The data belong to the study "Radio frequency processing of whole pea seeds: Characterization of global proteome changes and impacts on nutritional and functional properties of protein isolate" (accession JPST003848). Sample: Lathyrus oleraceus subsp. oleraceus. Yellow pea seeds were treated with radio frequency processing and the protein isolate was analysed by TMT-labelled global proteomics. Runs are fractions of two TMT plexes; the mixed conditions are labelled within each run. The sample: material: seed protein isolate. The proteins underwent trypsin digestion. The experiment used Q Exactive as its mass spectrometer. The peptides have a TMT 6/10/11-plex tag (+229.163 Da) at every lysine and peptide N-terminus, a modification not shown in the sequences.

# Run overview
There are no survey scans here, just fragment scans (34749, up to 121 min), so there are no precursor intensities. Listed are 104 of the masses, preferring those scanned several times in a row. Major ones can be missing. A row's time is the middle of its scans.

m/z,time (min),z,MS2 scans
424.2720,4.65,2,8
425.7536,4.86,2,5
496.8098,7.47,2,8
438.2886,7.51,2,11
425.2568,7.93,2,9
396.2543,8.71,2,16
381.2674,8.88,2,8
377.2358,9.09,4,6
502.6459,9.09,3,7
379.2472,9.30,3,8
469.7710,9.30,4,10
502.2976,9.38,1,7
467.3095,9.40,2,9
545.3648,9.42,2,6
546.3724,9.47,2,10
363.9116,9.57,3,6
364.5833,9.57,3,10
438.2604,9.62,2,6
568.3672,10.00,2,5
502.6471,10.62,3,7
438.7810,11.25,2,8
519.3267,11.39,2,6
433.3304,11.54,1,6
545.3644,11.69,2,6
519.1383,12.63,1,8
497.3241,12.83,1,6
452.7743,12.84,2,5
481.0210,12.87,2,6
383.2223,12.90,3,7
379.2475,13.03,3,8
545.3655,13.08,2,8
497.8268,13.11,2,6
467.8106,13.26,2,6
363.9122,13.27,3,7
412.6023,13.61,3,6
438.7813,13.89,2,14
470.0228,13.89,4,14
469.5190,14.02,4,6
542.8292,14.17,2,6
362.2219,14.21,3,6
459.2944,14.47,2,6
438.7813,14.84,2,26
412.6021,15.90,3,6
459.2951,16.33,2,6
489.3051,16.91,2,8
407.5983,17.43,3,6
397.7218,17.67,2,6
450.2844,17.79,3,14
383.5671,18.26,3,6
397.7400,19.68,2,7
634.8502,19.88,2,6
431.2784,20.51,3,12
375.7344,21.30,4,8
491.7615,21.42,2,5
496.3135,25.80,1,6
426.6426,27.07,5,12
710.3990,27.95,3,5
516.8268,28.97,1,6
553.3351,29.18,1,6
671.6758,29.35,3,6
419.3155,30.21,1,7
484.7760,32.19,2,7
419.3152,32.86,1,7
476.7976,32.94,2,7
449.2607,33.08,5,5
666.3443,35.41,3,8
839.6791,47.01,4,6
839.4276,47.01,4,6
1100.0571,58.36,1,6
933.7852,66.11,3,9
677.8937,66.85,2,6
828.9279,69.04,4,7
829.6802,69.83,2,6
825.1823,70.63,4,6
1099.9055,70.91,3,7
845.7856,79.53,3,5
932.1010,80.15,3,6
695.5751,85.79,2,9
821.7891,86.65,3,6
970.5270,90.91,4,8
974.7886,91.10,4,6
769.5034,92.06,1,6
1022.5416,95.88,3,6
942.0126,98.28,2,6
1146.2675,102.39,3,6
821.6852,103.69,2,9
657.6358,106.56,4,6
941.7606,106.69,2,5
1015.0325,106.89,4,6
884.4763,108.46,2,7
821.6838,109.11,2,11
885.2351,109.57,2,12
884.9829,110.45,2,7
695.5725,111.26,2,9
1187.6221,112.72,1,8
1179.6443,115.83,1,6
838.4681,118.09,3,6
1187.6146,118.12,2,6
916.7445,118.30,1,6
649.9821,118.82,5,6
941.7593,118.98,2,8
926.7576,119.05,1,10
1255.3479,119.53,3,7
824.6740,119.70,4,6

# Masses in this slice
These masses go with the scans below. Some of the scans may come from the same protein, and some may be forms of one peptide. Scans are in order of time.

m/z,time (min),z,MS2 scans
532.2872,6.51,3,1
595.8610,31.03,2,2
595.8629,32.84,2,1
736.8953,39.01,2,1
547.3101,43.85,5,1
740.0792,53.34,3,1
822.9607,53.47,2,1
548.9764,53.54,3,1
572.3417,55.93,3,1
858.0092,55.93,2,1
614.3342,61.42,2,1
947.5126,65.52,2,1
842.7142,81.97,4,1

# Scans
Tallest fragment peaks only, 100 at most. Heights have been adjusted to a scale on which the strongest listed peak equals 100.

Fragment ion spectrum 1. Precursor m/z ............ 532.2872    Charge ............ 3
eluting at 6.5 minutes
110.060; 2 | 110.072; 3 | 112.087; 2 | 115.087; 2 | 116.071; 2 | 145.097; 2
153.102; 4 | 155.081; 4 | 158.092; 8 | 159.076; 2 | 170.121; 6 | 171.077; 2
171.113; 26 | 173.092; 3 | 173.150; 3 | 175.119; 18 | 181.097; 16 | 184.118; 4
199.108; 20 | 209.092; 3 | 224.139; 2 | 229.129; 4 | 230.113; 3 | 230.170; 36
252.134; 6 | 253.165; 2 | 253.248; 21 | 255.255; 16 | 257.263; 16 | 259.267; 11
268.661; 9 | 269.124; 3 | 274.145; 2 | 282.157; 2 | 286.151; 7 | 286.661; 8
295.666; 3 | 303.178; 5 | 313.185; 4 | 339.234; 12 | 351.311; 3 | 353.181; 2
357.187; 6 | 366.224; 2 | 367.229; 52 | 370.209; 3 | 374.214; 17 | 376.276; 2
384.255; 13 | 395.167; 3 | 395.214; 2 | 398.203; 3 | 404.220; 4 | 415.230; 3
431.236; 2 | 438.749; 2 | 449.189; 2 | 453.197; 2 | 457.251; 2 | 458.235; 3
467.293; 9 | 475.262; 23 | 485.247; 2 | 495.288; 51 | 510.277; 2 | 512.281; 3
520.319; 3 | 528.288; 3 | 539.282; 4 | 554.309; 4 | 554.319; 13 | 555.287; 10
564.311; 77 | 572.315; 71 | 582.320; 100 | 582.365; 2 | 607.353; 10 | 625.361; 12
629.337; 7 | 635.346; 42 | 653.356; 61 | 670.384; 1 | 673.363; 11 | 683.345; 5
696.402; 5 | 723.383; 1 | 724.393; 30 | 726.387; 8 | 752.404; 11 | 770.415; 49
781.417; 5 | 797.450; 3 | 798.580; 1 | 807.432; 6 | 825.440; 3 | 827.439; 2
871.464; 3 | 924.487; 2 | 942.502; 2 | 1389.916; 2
Marked peaks: 582.320 is b3; 564.311 is b3-H2O; 572.315 is y6; 653.356 is b4; 367.229 is b1; 495.288 is b2; 770.415 is y8; 635.346 is b4-H2O; 230.170 is cleaved tag; 724.393 is b5; 171.113 is TP-CO internal; 475.262 is y5; 199.108 is TP internal; 175.119 is y1; 374.214 is y4; 181.097 is TP-H2O internal; 554.319 is a3; 339.234 is a1; 625.361 is a4; 673.363 is y7; 752.404 is y8-H2O; 555.287 is y6-NH3; 467.293 is a2; 286.661 is y6++; 158.092 is y1-NH3; 286.151 is y3-NH3; 807.432 is b6-H2O; 357.187 is y4-NH3; 303.178 is y3; 696.402 is a5; 404.220 is b6-H2O++; 184.118 is b1++; 229.129 is y2-NH3; 155.081 is AT-H2O internal; 554.309 is y6-H2O; 825.440 is b6; 398.203 is PTAGA internal; 797.450 is a6; 458.235 is y5-NH3; 110.072 is immonium H; 871.464 is y9; 173.092 is AT internal; 230.113 is SAA internal; 942.502 is y10; 159.076 is SA internal; 457.251 is y5-H2O; 112.087 is immonium R-NH3; 924.487 is y10-H2O; 145.097 is AT-CO internal
Interpretation: HQSAATPTPTAGAR
Posterior probability: 99%

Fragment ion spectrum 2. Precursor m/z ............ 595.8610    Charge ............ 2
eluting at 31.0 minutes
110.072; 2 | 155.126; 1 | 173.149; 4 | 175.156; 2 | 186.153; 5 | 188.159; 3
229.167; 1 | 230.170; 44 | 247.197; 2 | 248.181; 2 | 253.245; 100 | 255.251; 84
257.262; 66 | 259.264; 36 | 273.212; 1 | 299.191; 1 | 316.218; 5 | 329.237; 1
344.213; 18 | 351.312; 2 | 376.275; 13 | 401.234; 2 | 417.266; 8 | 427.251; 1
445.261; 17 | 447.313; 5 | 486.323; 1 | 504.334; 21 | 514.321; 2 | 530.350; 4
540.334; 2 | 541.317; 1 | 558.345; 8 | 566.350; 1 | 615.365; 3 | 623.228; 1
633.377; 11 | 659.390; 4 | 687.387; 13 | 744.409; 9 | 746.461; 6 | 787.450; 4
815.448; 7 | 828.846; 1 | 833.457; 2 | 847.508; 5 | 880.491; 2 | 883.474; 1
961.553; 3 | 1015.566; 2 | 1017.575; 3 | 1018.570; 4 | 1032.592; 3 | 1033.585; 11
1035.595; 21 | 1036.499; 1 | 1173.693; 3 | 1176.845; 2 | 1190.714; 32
Marked peaks: 230.170 is cleaved tag; 1190.714 is precursor; 504.334 is y3; 344.213 is b1; 445.261 is b2; 687.387 is b4; 376.275 is y1; 633.377 is y4; 744.409 is b5; 417.266 is a2; 558.345 is b3; 815.448 is b6; 746.461 is y5; 316.218 is a1; 447.313 is y2; 847.508 is y6; 659.390 is a4; 787.450 is a6; 530.350 is a3; 615.365 is y4-H2O; 540.334 is b3-H2O; 486.323 is y3-H2O; 427.251 is b2-H2O; 541.317 is b3-NH3
Interpretation: NTLEGAK
Posterior probability: 99%

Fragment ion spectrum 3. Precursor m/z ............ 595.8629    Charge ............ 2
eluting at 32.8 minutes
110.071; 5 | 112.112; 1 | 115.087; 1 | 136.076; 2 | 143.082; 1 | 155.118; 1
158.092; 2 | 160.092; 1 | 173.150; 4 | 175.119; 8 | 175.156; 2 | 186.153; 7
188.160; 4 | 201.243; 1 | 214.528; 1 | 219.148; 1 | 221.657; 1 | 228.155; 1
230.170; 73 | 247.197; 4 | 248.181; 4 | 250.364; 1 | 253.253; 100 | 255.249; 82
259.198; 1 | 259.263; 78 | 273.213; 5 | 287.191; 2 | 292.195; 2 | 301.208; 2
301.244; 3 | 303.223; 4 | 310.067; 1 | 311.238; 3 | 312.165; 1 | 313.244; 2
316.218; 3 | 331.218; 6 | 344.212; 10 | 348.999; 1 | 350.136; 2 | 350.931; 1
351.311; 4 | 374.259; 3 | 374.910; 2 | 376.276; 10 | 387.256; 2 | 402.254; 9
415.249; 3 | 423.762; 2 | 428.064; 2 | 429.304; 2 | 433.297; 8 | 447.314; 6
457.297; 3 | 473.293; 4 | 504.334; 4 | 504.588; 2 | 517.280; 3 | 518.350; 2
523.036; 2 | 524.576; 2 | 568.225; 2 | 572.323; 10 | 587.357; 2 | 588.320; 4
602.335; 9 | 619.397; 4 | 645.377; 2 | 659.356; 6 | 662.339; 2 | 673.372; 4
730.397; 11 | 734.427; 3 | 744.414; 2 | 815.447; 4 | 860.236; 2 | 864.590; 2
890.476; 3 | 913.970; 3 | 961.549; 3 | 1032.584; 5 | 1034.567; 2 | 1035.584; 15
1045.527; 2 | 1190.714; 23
Marked peaks: 230.170 is cleaved tag; 1190.714 is precursor; 344.212 is b1; 572.323 is b3; 376.276 is y1; 447.314 is y2; 619.397 is y4; 815.447 is b6; 673.372 is b4; 415.249 is y6-H2O++; 734.427 is y5; 457.297 is b2; 316.218 is a1; 645.377 is a4; 518.350 is y3; 744.414 is b5; 429.304 is a2
Interpretation: NLDTAAK
Posterior probability: 90%

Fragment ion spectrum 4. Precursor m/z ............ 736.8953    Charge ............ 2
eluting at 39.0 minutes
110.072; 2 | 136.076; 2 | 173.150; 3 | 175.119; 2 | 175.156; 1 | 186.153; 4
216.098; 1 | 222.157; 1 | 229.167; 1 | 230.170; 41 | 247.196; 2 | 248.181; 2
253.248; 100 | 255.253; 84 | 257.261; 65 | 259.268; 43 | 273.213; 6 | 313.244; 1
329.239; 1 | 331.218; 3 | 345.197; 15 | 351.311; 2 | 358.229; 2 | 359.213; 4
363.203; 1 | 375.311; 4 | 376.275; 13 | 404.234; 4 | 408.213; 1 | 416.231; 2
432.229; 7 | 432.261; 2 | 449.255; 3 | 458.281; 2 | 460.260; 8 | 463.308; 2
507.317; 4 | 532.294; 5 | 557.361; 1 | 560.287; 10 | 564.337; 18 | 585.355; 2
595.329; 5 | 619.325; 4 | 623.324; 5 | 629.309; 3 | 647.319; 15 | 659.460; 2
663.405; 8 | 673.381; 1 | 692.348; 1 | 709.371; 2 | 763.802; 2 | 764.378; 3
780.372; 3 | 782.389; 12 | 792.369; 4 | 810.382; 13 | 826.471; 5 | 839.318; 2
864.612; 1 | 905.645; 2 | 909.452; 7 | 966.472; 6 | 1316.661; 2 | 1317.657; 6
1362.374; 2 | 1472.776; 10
Marked peaks: 230.170 is cleaved tag; 564.337 is y3; 647.319 is b4; 345.197 is b1; 376.275 is y1; 810.382 is b5; 782.389 is a5; 1472.776 is precursor; 560.287 is b3; 663.405 is y4; 432.229 is b2; 909.452 is b6; 966.472 is b7; 826.471 is y5; 532.294 is a3; 507.317 is y2; 619.325 is a4; 404.234 is a2; 792.369 is b5-H2O; 629.309 is b4-H2O; 136.076 is immonium Y
Interpretation: DSQSYVGMK
Posterior probability: 99%

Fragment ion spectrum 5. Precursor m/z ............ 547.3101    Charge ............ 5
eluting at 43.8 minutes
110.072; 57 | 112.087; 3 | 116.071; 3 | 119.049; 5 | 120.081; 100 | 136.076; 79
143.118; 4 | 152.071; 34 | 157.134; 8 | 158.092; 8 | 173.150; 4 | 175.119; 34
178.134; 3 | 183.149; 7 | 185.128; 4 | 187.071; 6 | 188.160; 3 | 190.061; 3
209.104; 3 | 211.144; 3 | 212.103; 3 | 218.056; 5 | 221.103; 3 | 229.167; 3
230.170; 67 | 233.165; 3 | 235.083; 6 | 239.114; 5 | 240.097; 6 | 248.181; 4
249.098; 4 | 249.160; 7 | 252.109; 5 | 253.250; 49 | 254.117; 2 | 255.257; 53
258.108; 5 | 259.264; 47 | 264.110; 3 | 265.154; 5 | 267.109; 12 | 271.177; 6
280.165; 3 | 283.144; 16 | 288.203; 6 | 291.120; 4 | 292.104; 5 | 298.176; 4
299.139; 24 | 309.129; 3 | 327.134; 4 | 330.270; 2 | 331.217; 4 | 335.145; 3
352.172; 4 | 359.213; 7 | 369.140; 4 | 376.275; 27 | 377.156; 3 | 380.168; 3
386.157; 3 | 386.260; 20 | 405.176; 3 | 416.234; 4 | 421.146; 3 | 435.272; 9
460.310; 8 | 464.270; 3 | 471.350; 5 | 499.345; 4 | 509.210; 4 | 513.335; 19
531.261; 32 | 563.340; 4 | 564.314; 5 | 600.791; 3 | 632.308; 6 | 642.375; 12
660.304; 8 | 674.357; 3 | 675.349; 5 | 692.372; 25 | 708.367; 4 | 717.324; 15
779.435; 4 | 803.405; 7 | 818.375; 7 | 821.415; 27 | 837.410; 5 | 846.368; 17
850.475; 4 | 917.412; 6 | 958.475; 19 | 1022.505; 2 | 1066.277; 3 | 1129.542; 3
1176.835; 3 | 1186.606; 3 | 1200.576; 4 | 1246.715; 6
Marked peaks: 230.170 is cleaved tag; 110.072 is immonium H; 531.261 is b3; 376.275 is y1; 513.335 is y2; 846.368 is b6; 717.324 is b5; 642.375 is y3; 660.304 is b4; 359.213 is b1; 818.375 is a6; 917.412 is b7; 240.097 is GEA-H2O internal; 1246.715 is y9; 632.308 is a4; 258.108 is GEA internal; 779.435 is y4; 298.176 is PLS internal; 331.217 is a1; 416.234 is b2; 850.475 is y5; 280.165 is PLS-H2O internal
Interpretation: EGDEGEAVIKPLSVAHEHK
Posterior probability: 99%

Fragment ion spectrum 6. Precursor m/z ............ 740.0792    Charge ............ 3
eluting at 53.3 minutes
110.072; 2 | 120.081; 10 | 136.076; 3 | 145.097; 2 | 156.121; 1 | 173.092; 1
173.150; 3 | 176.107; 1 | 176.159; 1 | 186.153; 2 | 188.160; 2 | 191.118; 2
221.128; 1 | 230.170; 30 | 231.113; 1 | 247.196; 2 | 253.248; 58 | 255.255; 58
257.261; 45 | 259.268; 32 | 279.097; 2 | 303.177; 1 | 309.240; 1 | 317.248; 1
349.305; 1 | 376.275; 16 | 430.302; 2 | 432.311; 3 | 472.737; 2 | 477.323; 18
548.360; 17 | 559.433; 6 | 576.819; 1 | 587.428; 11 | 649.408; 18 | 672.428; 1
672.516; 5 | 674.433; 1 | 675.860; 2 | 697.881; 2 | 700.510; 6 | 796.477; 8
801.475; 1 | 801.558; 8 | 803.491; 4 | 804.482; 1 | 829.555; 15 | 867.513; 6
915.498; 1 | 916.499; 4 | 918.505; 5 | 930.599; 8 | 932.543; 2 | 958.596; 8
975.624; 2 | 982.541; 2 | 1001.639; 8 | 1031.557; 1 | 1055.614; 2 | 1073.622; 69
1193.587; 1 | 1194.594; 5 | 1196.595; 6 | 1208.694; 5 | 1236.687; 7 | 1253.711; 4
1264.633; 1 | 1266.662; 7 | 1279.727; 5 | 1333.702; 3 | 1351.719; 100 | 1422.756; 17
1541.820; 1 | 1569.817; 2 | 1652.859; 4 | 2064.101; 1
Marked peaks: 1351.719 is b7; 1073.622 is b5; 230.170 is cleaved tag; 649.408 is y4; 477.323 is y2; 1422.756 is b8; 548.360 is y3; 376.275 is y1; 829.555 is b3; 587.428 is b1; 120.081 is immonium F; 801.558 is a3; 958.596 is b4; 930.599 is a4; 796.477 is y5; 1236.687 is b6; 559.433 is a1; 867.513 is y6; 700.510 is b2; 672.516 is a2; 1208.694 is a6; 1652.859 is b10-H2O; 1333.702 is b7-H2O; 136.076 is immonium Y; 1055.614 is b5-H2O; 982.541 is y7; 1569.817 is b9; 145.097 is TA-CO internal; 279.097 is DY internal; 1541.820 is a9; 173.092 is TA internal
Interpretation: KLEEDYDAFTATK
Posterior probability: 99%

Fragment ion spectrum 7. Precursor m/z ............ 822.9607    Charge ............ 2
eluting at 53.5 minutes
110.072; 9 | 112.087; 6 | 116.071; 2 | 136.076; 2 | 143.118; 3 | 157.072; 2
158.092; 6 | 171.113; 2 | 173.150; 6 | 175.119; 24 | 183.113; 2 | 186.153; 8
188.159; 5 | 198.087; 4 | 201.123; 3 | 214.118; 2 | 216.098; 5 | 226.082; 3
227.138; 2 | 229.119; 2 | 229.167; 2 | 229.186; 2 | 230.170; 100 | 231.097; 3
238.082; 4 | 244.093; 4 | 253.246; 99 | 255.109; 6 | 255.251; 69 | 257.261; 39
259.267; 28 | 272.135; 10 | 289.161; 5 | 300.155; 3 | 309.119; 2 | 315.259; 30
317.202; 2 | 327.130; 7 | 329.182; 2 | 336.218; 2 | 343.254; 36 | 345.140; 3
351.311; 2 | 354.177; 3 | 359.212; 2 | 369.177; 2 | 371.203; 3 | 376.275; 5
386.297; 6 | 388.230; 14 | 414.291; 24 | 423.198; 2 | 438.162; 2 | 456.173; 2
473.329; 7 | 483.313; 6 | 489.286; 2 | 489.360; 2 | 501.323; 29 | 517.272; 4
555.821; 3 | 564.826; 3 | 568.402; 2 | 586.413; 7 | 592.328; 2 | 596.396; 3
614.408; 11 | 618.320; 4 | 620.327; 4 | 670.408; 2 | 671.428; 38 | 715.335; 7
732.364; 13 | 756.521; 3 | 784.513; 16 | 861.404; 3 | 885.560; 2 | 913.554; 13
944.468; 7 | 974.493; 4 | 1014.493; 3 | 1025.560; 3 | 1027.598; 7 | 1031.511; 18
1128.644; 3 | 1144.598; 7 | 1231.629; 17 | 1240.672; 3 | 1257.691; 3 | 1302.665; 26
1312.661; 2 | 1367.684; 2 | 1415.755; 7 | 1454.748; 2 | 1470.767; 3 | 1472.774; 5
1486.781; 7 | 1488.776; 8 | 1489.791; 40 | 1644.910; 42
Marked peaks: 230.170 is cleaved tag; 1644.910 is precursor; 671.428 is b5; 343.254 is b1; 315.259 is a1; 501.323 is b3; 1302.665 is y12; 414.291 is b2; 175.119 is y1; 1031.511 is y9; 1231.629 is y11; 784.513 is b6; 388.230 is y3; 732.364 is y6; 913.554 is b7; 614.408 is b4; 272.135 is y2-NH3; 473.329 is a3; 1027.598 is b8; 586.413 is a4; 1144.598 is y10; 715.335 is y6-NH3; 327.130 is ENT-H2O internal; 483.313 is b3-H2O; 386.297 is a2; 158.092 is y1-NH3; 112.087 is immonium R-NH3; 289.161 is y2; 618.320 is y5; 974.493 is y8; 517.272 is y4; 1257.691 is b10; 371.203 is y3-NH3; 1128.644 is b9; 345.140 is ENT internal; 861.404 is y7; 596.396 is b4-H2O; 1014.493 is y9-NH3; 300.155 is GLE internal; 756.521 is a6; 1240.672 is b10-NH3; 329.182 is ASIG internal; 885.560 is a7
Interpretation: LASIGLENTEVNR
Posterior probability: 99%

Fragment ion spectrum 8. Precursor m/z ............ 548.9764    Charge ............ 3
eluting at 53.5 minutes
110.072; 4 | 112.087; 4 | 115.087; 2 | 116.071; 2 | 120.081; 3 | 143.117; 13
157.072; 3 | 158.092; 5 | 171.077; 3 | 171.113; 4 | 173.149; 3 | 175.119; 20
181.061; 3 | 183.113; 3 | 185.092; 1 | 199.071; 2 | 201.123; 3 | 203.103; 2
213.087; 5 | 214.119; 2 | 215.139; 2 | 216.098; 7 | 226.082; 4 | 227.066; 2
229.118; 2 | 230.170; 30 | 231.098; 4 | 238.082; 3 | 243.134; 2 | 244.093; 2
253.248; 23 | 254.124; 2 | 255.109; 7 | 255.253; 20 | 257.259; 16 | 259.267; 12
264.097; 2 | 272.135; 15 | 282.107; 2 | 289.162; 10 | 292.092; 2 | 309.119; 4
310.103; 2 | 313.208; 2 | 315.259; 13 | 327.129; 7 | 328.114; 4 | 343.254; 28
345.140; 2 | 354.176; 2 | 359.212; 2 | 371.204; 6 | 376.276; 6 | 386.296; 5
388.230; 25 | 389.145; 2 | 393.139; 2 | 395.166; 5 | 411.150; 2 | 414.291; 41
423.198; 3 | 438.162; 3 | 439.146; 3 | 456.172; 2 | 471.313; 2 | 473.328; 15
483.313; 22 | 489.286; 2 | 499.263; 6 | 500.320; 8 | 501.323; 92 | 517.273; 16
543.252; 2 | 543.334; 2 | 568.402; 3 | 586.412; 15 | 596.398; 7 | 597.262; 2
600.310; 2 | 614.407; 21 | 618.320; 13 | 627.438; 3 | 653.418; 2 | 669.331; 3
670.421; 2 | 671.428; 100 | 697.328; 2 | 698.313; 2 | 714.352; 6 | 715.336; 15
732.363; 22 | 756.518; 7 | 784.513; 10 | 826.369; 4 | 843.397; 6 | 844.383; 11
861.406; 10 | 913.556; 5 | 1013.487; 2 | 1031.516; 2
Same neutral mass as scan 7, at another charge and at about the same time. The peaks in common include scan 7's y1, y2, y3, y4, y5, y6, y7 and y9.
Marked peaks: 671.428 is b5; 501.323 is b3; 414.291 is b2; 230.170 is cleaved tag; 343.254 is b1; 388.230 is y3; 483.313 is b3-H2O; 732.363 is y6; 614.407 is b4; 175.119 is y1; 517.273 is y4; 272.135 is y2-NH3; 715.336 is y6-NH3; 473.328 is a3; 586.412 is a4; 143.117 is IG-CO internal; 315.259 is a1; 618.320 is y5; 844.383 is y7-NH3; 289.162 is y2; 861.406 is y7; 784.513 is b6; 596.398 is b4-H2O; 756.518 is a6; 216.098 is NT internal; 327.129 is ENT-H2O internal; 499.263 is y4-H2O; 371.204 is y3-NH3; 714.352 is y6-H2O; 843.397 is y7-H2O; 158.092 is y1-NH3; 386.296 is a2; 213.087 is TE-H2O internal; 913.556 is b7; 231.098 is TE internal; 171.113 is IG internal; 226.082 is EN-H2O internal; 112.087 is immonium R-NH3; 183.113 is SI-H2O internal; 201.123 is SI internal; 214.119 is VN internal; 203.103 is TE-CO internal; 1031.516 is y9; 215.139 is LE-CO internal; 345.140 is ENT internal; 243.134 is LE internal; 600.310 is y5-H2O; 244.093 is EN internal; 653.418 is b5-H2O; 229.118 is EV internal
Interpretation: LASIGLENTEVNR
Posterior probability: 99%

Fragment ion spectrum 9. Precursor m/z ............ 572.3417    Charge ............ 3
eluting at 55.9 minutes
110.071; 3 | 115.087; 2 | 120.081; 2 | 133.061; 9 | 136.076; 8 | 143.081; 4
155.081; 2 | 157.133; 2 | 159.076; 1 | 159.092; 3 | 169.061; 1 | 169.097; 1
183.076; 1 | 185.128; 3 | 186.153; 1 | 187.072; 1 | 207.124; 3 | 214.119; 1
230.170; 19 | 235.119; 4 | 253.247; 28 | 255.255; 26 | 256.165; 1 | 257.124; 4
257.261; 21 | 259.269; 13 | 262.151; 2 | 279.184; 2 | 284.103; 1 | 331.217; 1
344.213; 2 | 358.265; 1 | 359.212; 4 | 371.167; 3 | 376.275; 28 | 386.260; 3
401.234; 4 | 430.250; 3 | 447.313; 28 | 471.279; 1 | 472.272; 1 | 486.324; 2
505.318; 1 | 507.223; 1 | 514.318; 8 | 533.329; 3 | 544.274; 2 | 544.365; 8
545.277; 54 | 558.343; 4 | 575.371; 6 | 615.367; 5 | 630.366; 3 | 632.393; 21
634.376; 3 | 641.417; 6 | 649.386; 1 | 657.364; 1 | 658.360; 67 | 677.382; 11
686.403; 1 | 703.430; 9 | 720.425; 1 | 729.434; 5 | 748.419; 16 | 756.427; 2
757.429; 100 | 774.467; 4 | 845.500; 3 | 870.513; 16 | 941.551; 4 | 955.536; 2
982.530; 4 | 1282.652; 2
Marked peaks: 757.429 is b5; 658.360 is b4; 545.277 is b3; 376.275 is y1; 447.313 is y2; 632.393 is y4; 230.170 is cleaved tag; 870.513 is b6; 703.430 is y5; 575.371 is y3; 729.434 is a5; 615.367 is y4-NH3; 774.467 is y6; 359.212 is b1; 941.551 is b7; 143.081 is AA internal; 558.343 is y3-NH3; 257.124 is AGQ internal; 185.128 is IA internal; 634.376 is y11-H2O++; 630.366 is a4; 845.500 is y7; 430.250 is b2; 115.087 is AA-CO internal; 157.133 is IA-CO internal; 159.076 is AD-CO internal; 187.072 is AD internal; 358.265 is y1-H2O; 256.165 is IAA internal; 331.217 is a1; 214.119 is AAA internal; 686.403 is y5-NH3
Interpretation: EADIVIAAAGQAK
Posterior probability: 99%

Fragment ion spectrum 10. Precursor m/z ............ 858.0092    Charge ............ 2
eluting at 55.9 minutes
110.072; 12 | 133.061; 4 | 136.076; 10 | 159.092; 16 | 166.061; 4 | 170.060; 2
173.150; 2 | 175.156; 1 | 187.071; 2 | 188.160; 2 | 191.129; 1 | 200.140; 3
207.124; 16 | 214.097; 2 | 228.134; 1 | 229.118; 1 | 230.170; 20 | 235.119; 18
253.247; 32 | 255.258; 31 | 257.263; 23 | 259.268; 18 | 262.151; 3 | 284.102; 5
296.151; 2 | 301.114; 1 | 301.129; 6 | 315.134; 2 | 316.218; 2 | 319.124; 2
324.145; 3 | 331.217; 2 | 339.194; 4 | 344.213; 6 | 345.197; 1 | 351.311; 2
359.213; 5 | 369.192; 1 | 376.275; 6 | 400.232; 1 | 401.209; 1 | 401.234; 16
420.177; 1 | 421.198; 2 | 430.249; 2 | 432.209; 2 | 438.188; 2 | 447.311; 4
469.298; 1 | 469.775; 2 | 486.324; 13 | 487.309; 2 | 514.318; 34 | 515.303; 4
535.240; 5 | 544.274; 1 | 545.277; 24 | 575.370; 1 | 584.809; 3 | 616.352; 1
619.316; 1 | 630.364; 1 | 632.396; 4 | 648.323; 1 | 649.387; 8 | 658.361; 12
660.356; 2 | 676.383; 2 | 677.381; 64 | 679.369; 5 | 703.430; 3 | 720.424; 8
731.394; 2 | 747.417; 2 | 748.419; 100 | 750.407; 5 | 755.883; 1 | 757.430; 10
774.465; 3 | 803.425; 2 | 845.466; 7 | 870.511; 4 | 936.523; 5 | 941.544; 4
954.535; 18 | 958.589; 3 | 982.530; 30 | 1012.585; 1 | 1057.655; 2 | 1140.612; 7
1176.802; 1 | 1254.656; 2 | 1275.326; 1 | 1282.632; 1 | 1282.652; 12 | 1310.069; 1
The same neutral mass as scan 9, in a different charge state and at about the same time. Shared peaks include scan 9's b6, b7, y1, y2, y3, y4, y5 and y6.
Marked peaks: 545.277 is b3; 230.170 is cleaved tag; 658.361 is b4; 757.430 is b5; 376.275 is y1; 359.213 is b1; 870.511 is b6; 632.396 is y4; 447.311 is y2; 941.544 is b7; 958.589 is y8; 703.430 is y5; 774.465 is y6; 331.217 is a1; 430.249 is b2; 1057.655 is y9; 630.364 is a4; 1012.585 is b8; 575.370 is y3
Interpretation: EADIVIAAAGQAK
Posterior probability: 90%

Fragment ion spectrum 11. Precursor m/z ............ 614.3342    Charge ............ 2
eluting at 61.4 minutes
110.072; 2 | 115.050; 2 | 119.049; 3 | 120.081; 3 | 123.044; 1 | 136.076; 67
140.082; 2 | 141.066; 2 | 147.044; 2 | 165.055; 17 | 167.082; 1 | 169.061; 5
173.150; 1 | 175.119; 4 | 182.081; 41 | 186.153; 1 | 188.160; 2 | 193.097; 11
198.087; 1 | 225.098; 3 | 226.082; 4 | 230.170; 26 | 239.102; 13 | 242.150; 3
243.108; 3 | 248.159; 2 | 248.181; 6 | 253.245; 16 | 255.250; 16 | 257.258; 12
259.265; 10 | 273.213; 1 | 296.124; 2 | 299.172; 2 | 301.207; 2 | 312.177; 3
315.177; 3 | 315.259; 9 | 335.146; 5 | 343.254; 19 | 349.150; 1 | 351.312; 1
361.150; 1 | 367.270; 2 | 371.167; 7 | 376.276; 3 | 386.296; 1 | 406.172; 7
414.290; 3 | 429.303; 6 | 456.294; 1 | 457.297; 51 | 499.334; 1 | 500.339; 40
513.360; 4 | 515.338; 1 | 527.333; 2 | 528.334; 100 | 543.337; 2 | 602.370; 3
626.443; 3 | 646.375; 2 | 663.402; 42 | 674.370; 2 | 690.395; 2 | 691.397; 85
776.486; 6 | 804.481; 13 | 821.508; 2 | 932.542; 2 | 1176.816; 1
Marked peaks: 528.334 is b3; 691.397 is b4; 136.076 is immonium Y; 457.297 is b2; 663.402 is a4; 182.081 is y1; 500.339 is a3; 230.170 is cleaved tag; 343.254 is b1; 804.481 is b5; 239.102 is y2; 315.259 is a1; 406.172 is y4-H2O; 776.486 is a5; 429.303 is a2; 242.150 is IQ internal; 243.108 is QGG internal; 674.370 is b4-NH3; 296.124 is y3; 115.050 is GG internal; 932.542 is b6; 299.172 is IQG internal; 349.150 is NAY internal
Interpretation: LNAYIQGGY
Posterior probability: 99%

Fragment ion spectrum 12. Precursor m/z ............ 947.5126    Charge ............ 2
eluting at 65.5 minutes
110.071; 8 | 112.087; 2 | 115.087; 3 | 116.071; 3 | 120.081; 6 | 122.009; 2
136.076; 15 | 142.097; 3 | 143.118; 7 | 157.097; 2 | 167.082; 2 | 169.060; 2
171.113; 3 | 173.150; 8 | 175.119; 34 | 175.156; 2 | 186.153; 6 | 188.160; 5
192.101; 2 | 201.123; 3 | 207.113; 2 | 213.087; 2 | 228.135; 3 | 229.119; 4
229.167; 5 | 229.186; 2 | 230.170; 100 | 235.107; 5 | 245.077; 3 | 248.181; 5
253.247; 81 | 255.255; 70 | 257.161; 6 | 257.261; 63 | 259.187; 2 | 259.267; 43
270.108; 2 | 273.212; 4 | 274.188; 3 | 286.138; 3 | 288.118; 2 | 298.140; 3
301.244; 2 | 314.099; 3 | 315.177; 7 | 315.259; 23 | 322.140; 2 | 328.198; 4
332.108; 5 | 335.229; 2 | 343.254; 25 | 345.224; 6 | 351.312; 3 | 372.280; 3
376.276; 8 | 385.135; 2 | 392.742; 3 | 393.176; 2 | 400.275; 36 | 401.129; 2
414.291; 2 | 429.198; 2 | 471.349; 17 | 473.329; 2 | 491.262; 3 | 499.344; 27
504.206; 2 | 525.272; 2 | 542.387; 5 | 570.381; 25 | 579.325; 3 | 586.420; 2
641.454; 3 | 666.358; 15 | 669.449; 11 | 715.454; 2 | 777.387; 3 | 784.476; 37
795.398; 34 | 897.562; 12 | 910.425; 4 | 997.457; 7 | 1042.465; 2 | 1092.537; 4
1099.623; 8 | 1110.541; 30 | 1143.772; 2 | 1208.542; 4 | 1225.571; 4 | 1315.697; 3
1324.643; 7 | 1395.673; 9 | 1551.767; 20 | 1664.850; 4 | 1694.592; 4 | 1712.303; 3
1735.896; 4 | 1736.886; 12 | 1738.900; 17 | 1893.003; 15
Marked peaks: 230.170 is cleaved tag; 784.476 is b6; 400.275 is b2; 795.398 is y7; 175.119 is y1; 1110.541 is y10; 499.344 is b3; 570.381 is b4; 343.254 is b1; 315.259 is a1; 1551.767 is y15; 471.349 is a3; 666.358 is y6; 136.076 is immonium Y; 897.562 is b7; 669.449 is b5; 1395.673 is y13; 1099.623 is b9; 1324.643 is y12; 997.457 is y9; 143.118 is VA-CO internal; 345.224 is y3; 257.161 is y2-NH3; 235.107 is AY internal; 542.387 is a4; 332.108 is SDE internal; 229.119 is DL internal; 1208.542 is y11-NH3; 328.198 is y3-NH3; 910.425 is y8; 1225.571 is y11; 1092.537 is y10-H2O; 245.077 is DE internal; 314.099 is SDE-H2O internal; 641.454 is a5; 171.113 is VA internal; 201.123 is LS internal; 274.188 is y2; 286.138 is AVD internal; 579.325 is y5; 228.135 is GVA internal; 777.387 is y7-H2O; 372.280 is a2; 1315.697 is b11; 491.262 is y4-NH3; 112.087 is immonium R-NH3; 393.176 is SAYA internal; 270.108 is ESA-H2O internal; 207.113 is AY-CO internal; 322.140 is SAY internal; 288.118 is ESA internal; 157.097 is GV internal
Interpretation: IGVAVDLSDESAYAVR
Posterior probability: 99%

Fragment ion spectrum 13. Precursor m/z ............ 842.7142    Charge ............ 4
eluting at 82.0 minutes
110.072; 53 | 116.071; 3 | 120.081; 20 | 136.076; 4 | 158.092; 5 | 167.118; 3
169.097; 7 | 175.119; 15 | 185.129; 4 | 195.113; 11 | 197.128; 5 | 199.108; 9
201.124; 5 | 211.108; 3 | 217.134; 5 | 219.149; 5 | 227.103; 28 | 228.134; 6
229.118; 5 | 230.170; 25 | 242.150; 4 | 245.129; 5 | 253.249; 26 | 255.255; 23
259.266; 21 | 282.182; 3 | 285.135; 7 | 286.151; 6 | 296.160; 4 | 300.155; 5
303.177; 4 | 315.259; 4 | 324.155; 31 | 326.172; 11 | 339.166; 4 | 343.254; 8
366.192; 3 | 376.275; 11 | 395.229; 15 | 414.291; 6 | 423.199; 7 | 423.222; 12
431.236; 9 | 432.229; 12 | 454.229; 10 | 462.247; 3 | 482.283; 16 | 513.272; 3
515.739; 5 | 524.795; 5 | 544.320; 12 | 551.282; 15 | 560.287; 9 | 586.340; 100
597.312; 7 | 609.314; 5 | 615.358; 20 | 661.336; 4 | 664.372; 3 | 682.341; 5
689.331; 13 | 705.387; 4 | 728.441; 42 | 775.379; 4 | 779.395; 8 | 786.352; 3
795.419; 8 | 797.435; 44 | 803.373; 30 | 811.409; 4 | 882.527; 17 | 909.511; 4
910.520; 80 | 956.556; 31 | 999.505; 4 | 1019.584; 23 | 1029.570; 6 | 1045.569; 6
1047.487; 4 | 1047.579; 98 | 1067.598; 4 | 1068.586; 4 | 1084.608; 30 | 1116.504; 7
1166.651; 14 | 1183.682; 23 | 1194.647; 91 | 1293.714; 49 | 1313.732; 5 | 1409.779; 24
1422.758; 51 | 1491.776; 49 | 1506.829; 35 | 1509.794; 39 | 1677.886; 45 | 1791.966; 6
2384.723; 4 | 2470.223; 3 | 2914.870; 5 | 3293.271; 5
Marked peaks: 586.340 is b4; 1047.579 is b8; 1194.647 is b9; 910.520 is b7; 110.072 is immonium H; 1422.758 is b11; 1293.714 is b10; 1491.776 is b12-H2O; 1677.886 is b14; 797.435 is b6; 728.441 is y6; 1509.794 is b12; 1506.829 is y13; 324.155 is PPE internal; 956.556 is y8; 1084.608 is y9; 227.103 is PE internal; 230.170 is cleaved tag; 1409.779 is y12; 1183.682 is y10; 1019.584 is a8; 615.358 is y5; 120.081 is immonium F; 882.527 is a7; 175.119 is y1; 551.282 is PPEVQ internal; 1166.651 is y10-NH3; 544.320 is y4; 423.222 is PPEV internal; 326.172 is PEV internal; 195.113 is PP internal; 454.229 is PEVQ internal; 431.236 is y3; 199.108 is PE-CO internal; 343.254 is b1; 795.419 is b13-NH3++; 169.097 is PA internal; 285.135 is HF internal; 414.291 is b2; 228.134 is NL internal; 1029.570 is b8-H2O; 286.151 is y2-NH3; 229.118 is VE internal; 300.155 is DIA internal; 158.092 is y1-NH3; 609.314 is PNLHF internal; 682.341 is PEVQID internal; 201.124 is VE-CO internal; 303.177 is y2; 315.259 is a1; 705.387 is y12++; 185.129 is AL internal; 242.150 is QI internal; 282.182 is PAL internal; 211.108 is VE-H2O internal; 462.247 is PNLH internal; 167.118 is PP-CO internal
Interpretation: LAGDPNLHFVESPALAPPEVQIDIALQQR
Posterior probability: 50%
Alternative assignments: LAGDPNLHFVESPALAPPEVQIDLALQQR - 50%

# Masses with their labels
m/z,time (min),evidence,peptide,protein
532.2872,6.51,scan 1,HQSAATPTPTAGAR,Universal stress protein phos34 (A0A9D5ASI6)
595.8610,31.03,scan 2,NTLEGAK,"5,10-methylenetetrahydrofolate dehydrogenase-5,10-methenyltetrahydrofolate cyclohydrolase (Q9ZTV0)"
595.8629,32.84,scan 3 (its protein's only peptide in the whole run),NLDTAAK,Ketose-bisphosphate aldolase class-II family protein (A0A9D4YKT7) (rests on one peptide)
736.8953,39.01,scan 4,DSQSYVGMK,"5,10-methylenetetrahydrofolate dehydrogenase-5,10-methenyltetrahydrofolate cyclohydrolase (Q9ZTV0)"
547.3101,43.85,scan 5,EGDEGEAVIKPLSVAHEHK,Universal stress protein phos34 (A0A9D5ASI6)
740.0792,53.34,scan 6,KLEEDYDAFTATK,Universal stress protein phos34 (A0A9D5ASI6)
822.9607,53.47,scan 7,LASIGLENTEVNR,"Fructose-bisphosphate aldolase 1, chloroplastic (Q01516)"
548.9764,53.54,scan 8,LASIGLENTEVNR,"Fructose-bisphosphate aldolase 1, chloroplastic (Q01516)"
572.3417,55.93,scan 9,EADIVIAAAGQAK,"5,10-methylenetetrahydrofolate dehydrogenase-5,10-methenyltetrahydrofolate cyclohydrolase (Q9ZTV0)"
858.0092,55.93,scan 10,EADIVIAAAGQAK,"5,10-methylenetetrahydrofolate dehydrogenase-5,10-methenyltetrahydrofolate cyclohydrolase (Q9ZTV0)"
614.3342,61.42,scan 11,LNAYIQGGY,CBS domain-containing protein cbsx3 (A0A9D5B9J6)
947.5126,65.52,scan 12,IGVAVDLSDESAYAVR,Universal stress protein phos34 (A0A9D5ASI6)
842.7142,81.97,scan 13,LAGDPNLHFVESPALAPPEVQIDIALQQR (I or L uncertain),GTP-binding nuclear protein (A0A9D4WLG9)

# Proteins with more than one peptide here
- Scans 1, 5, 6 and 12: 4 peptides of Universal stress protein phos34 (KIW84_044052, A0A9D5ASI6). These scans cover residues 29-42, 45-60, 124-136 and 230-248 of its 329 residues.
- Scans 2, 4, 9 and 10: 3 peptides of 5,10-methylenetetrahydrofolate dehydrogenase-5,10-methenyltetrahydrofolate cyclohydrolase (Q9ZTV0). These scans cover residues 45-53, 203-215 and 281-287 of its 294 residues.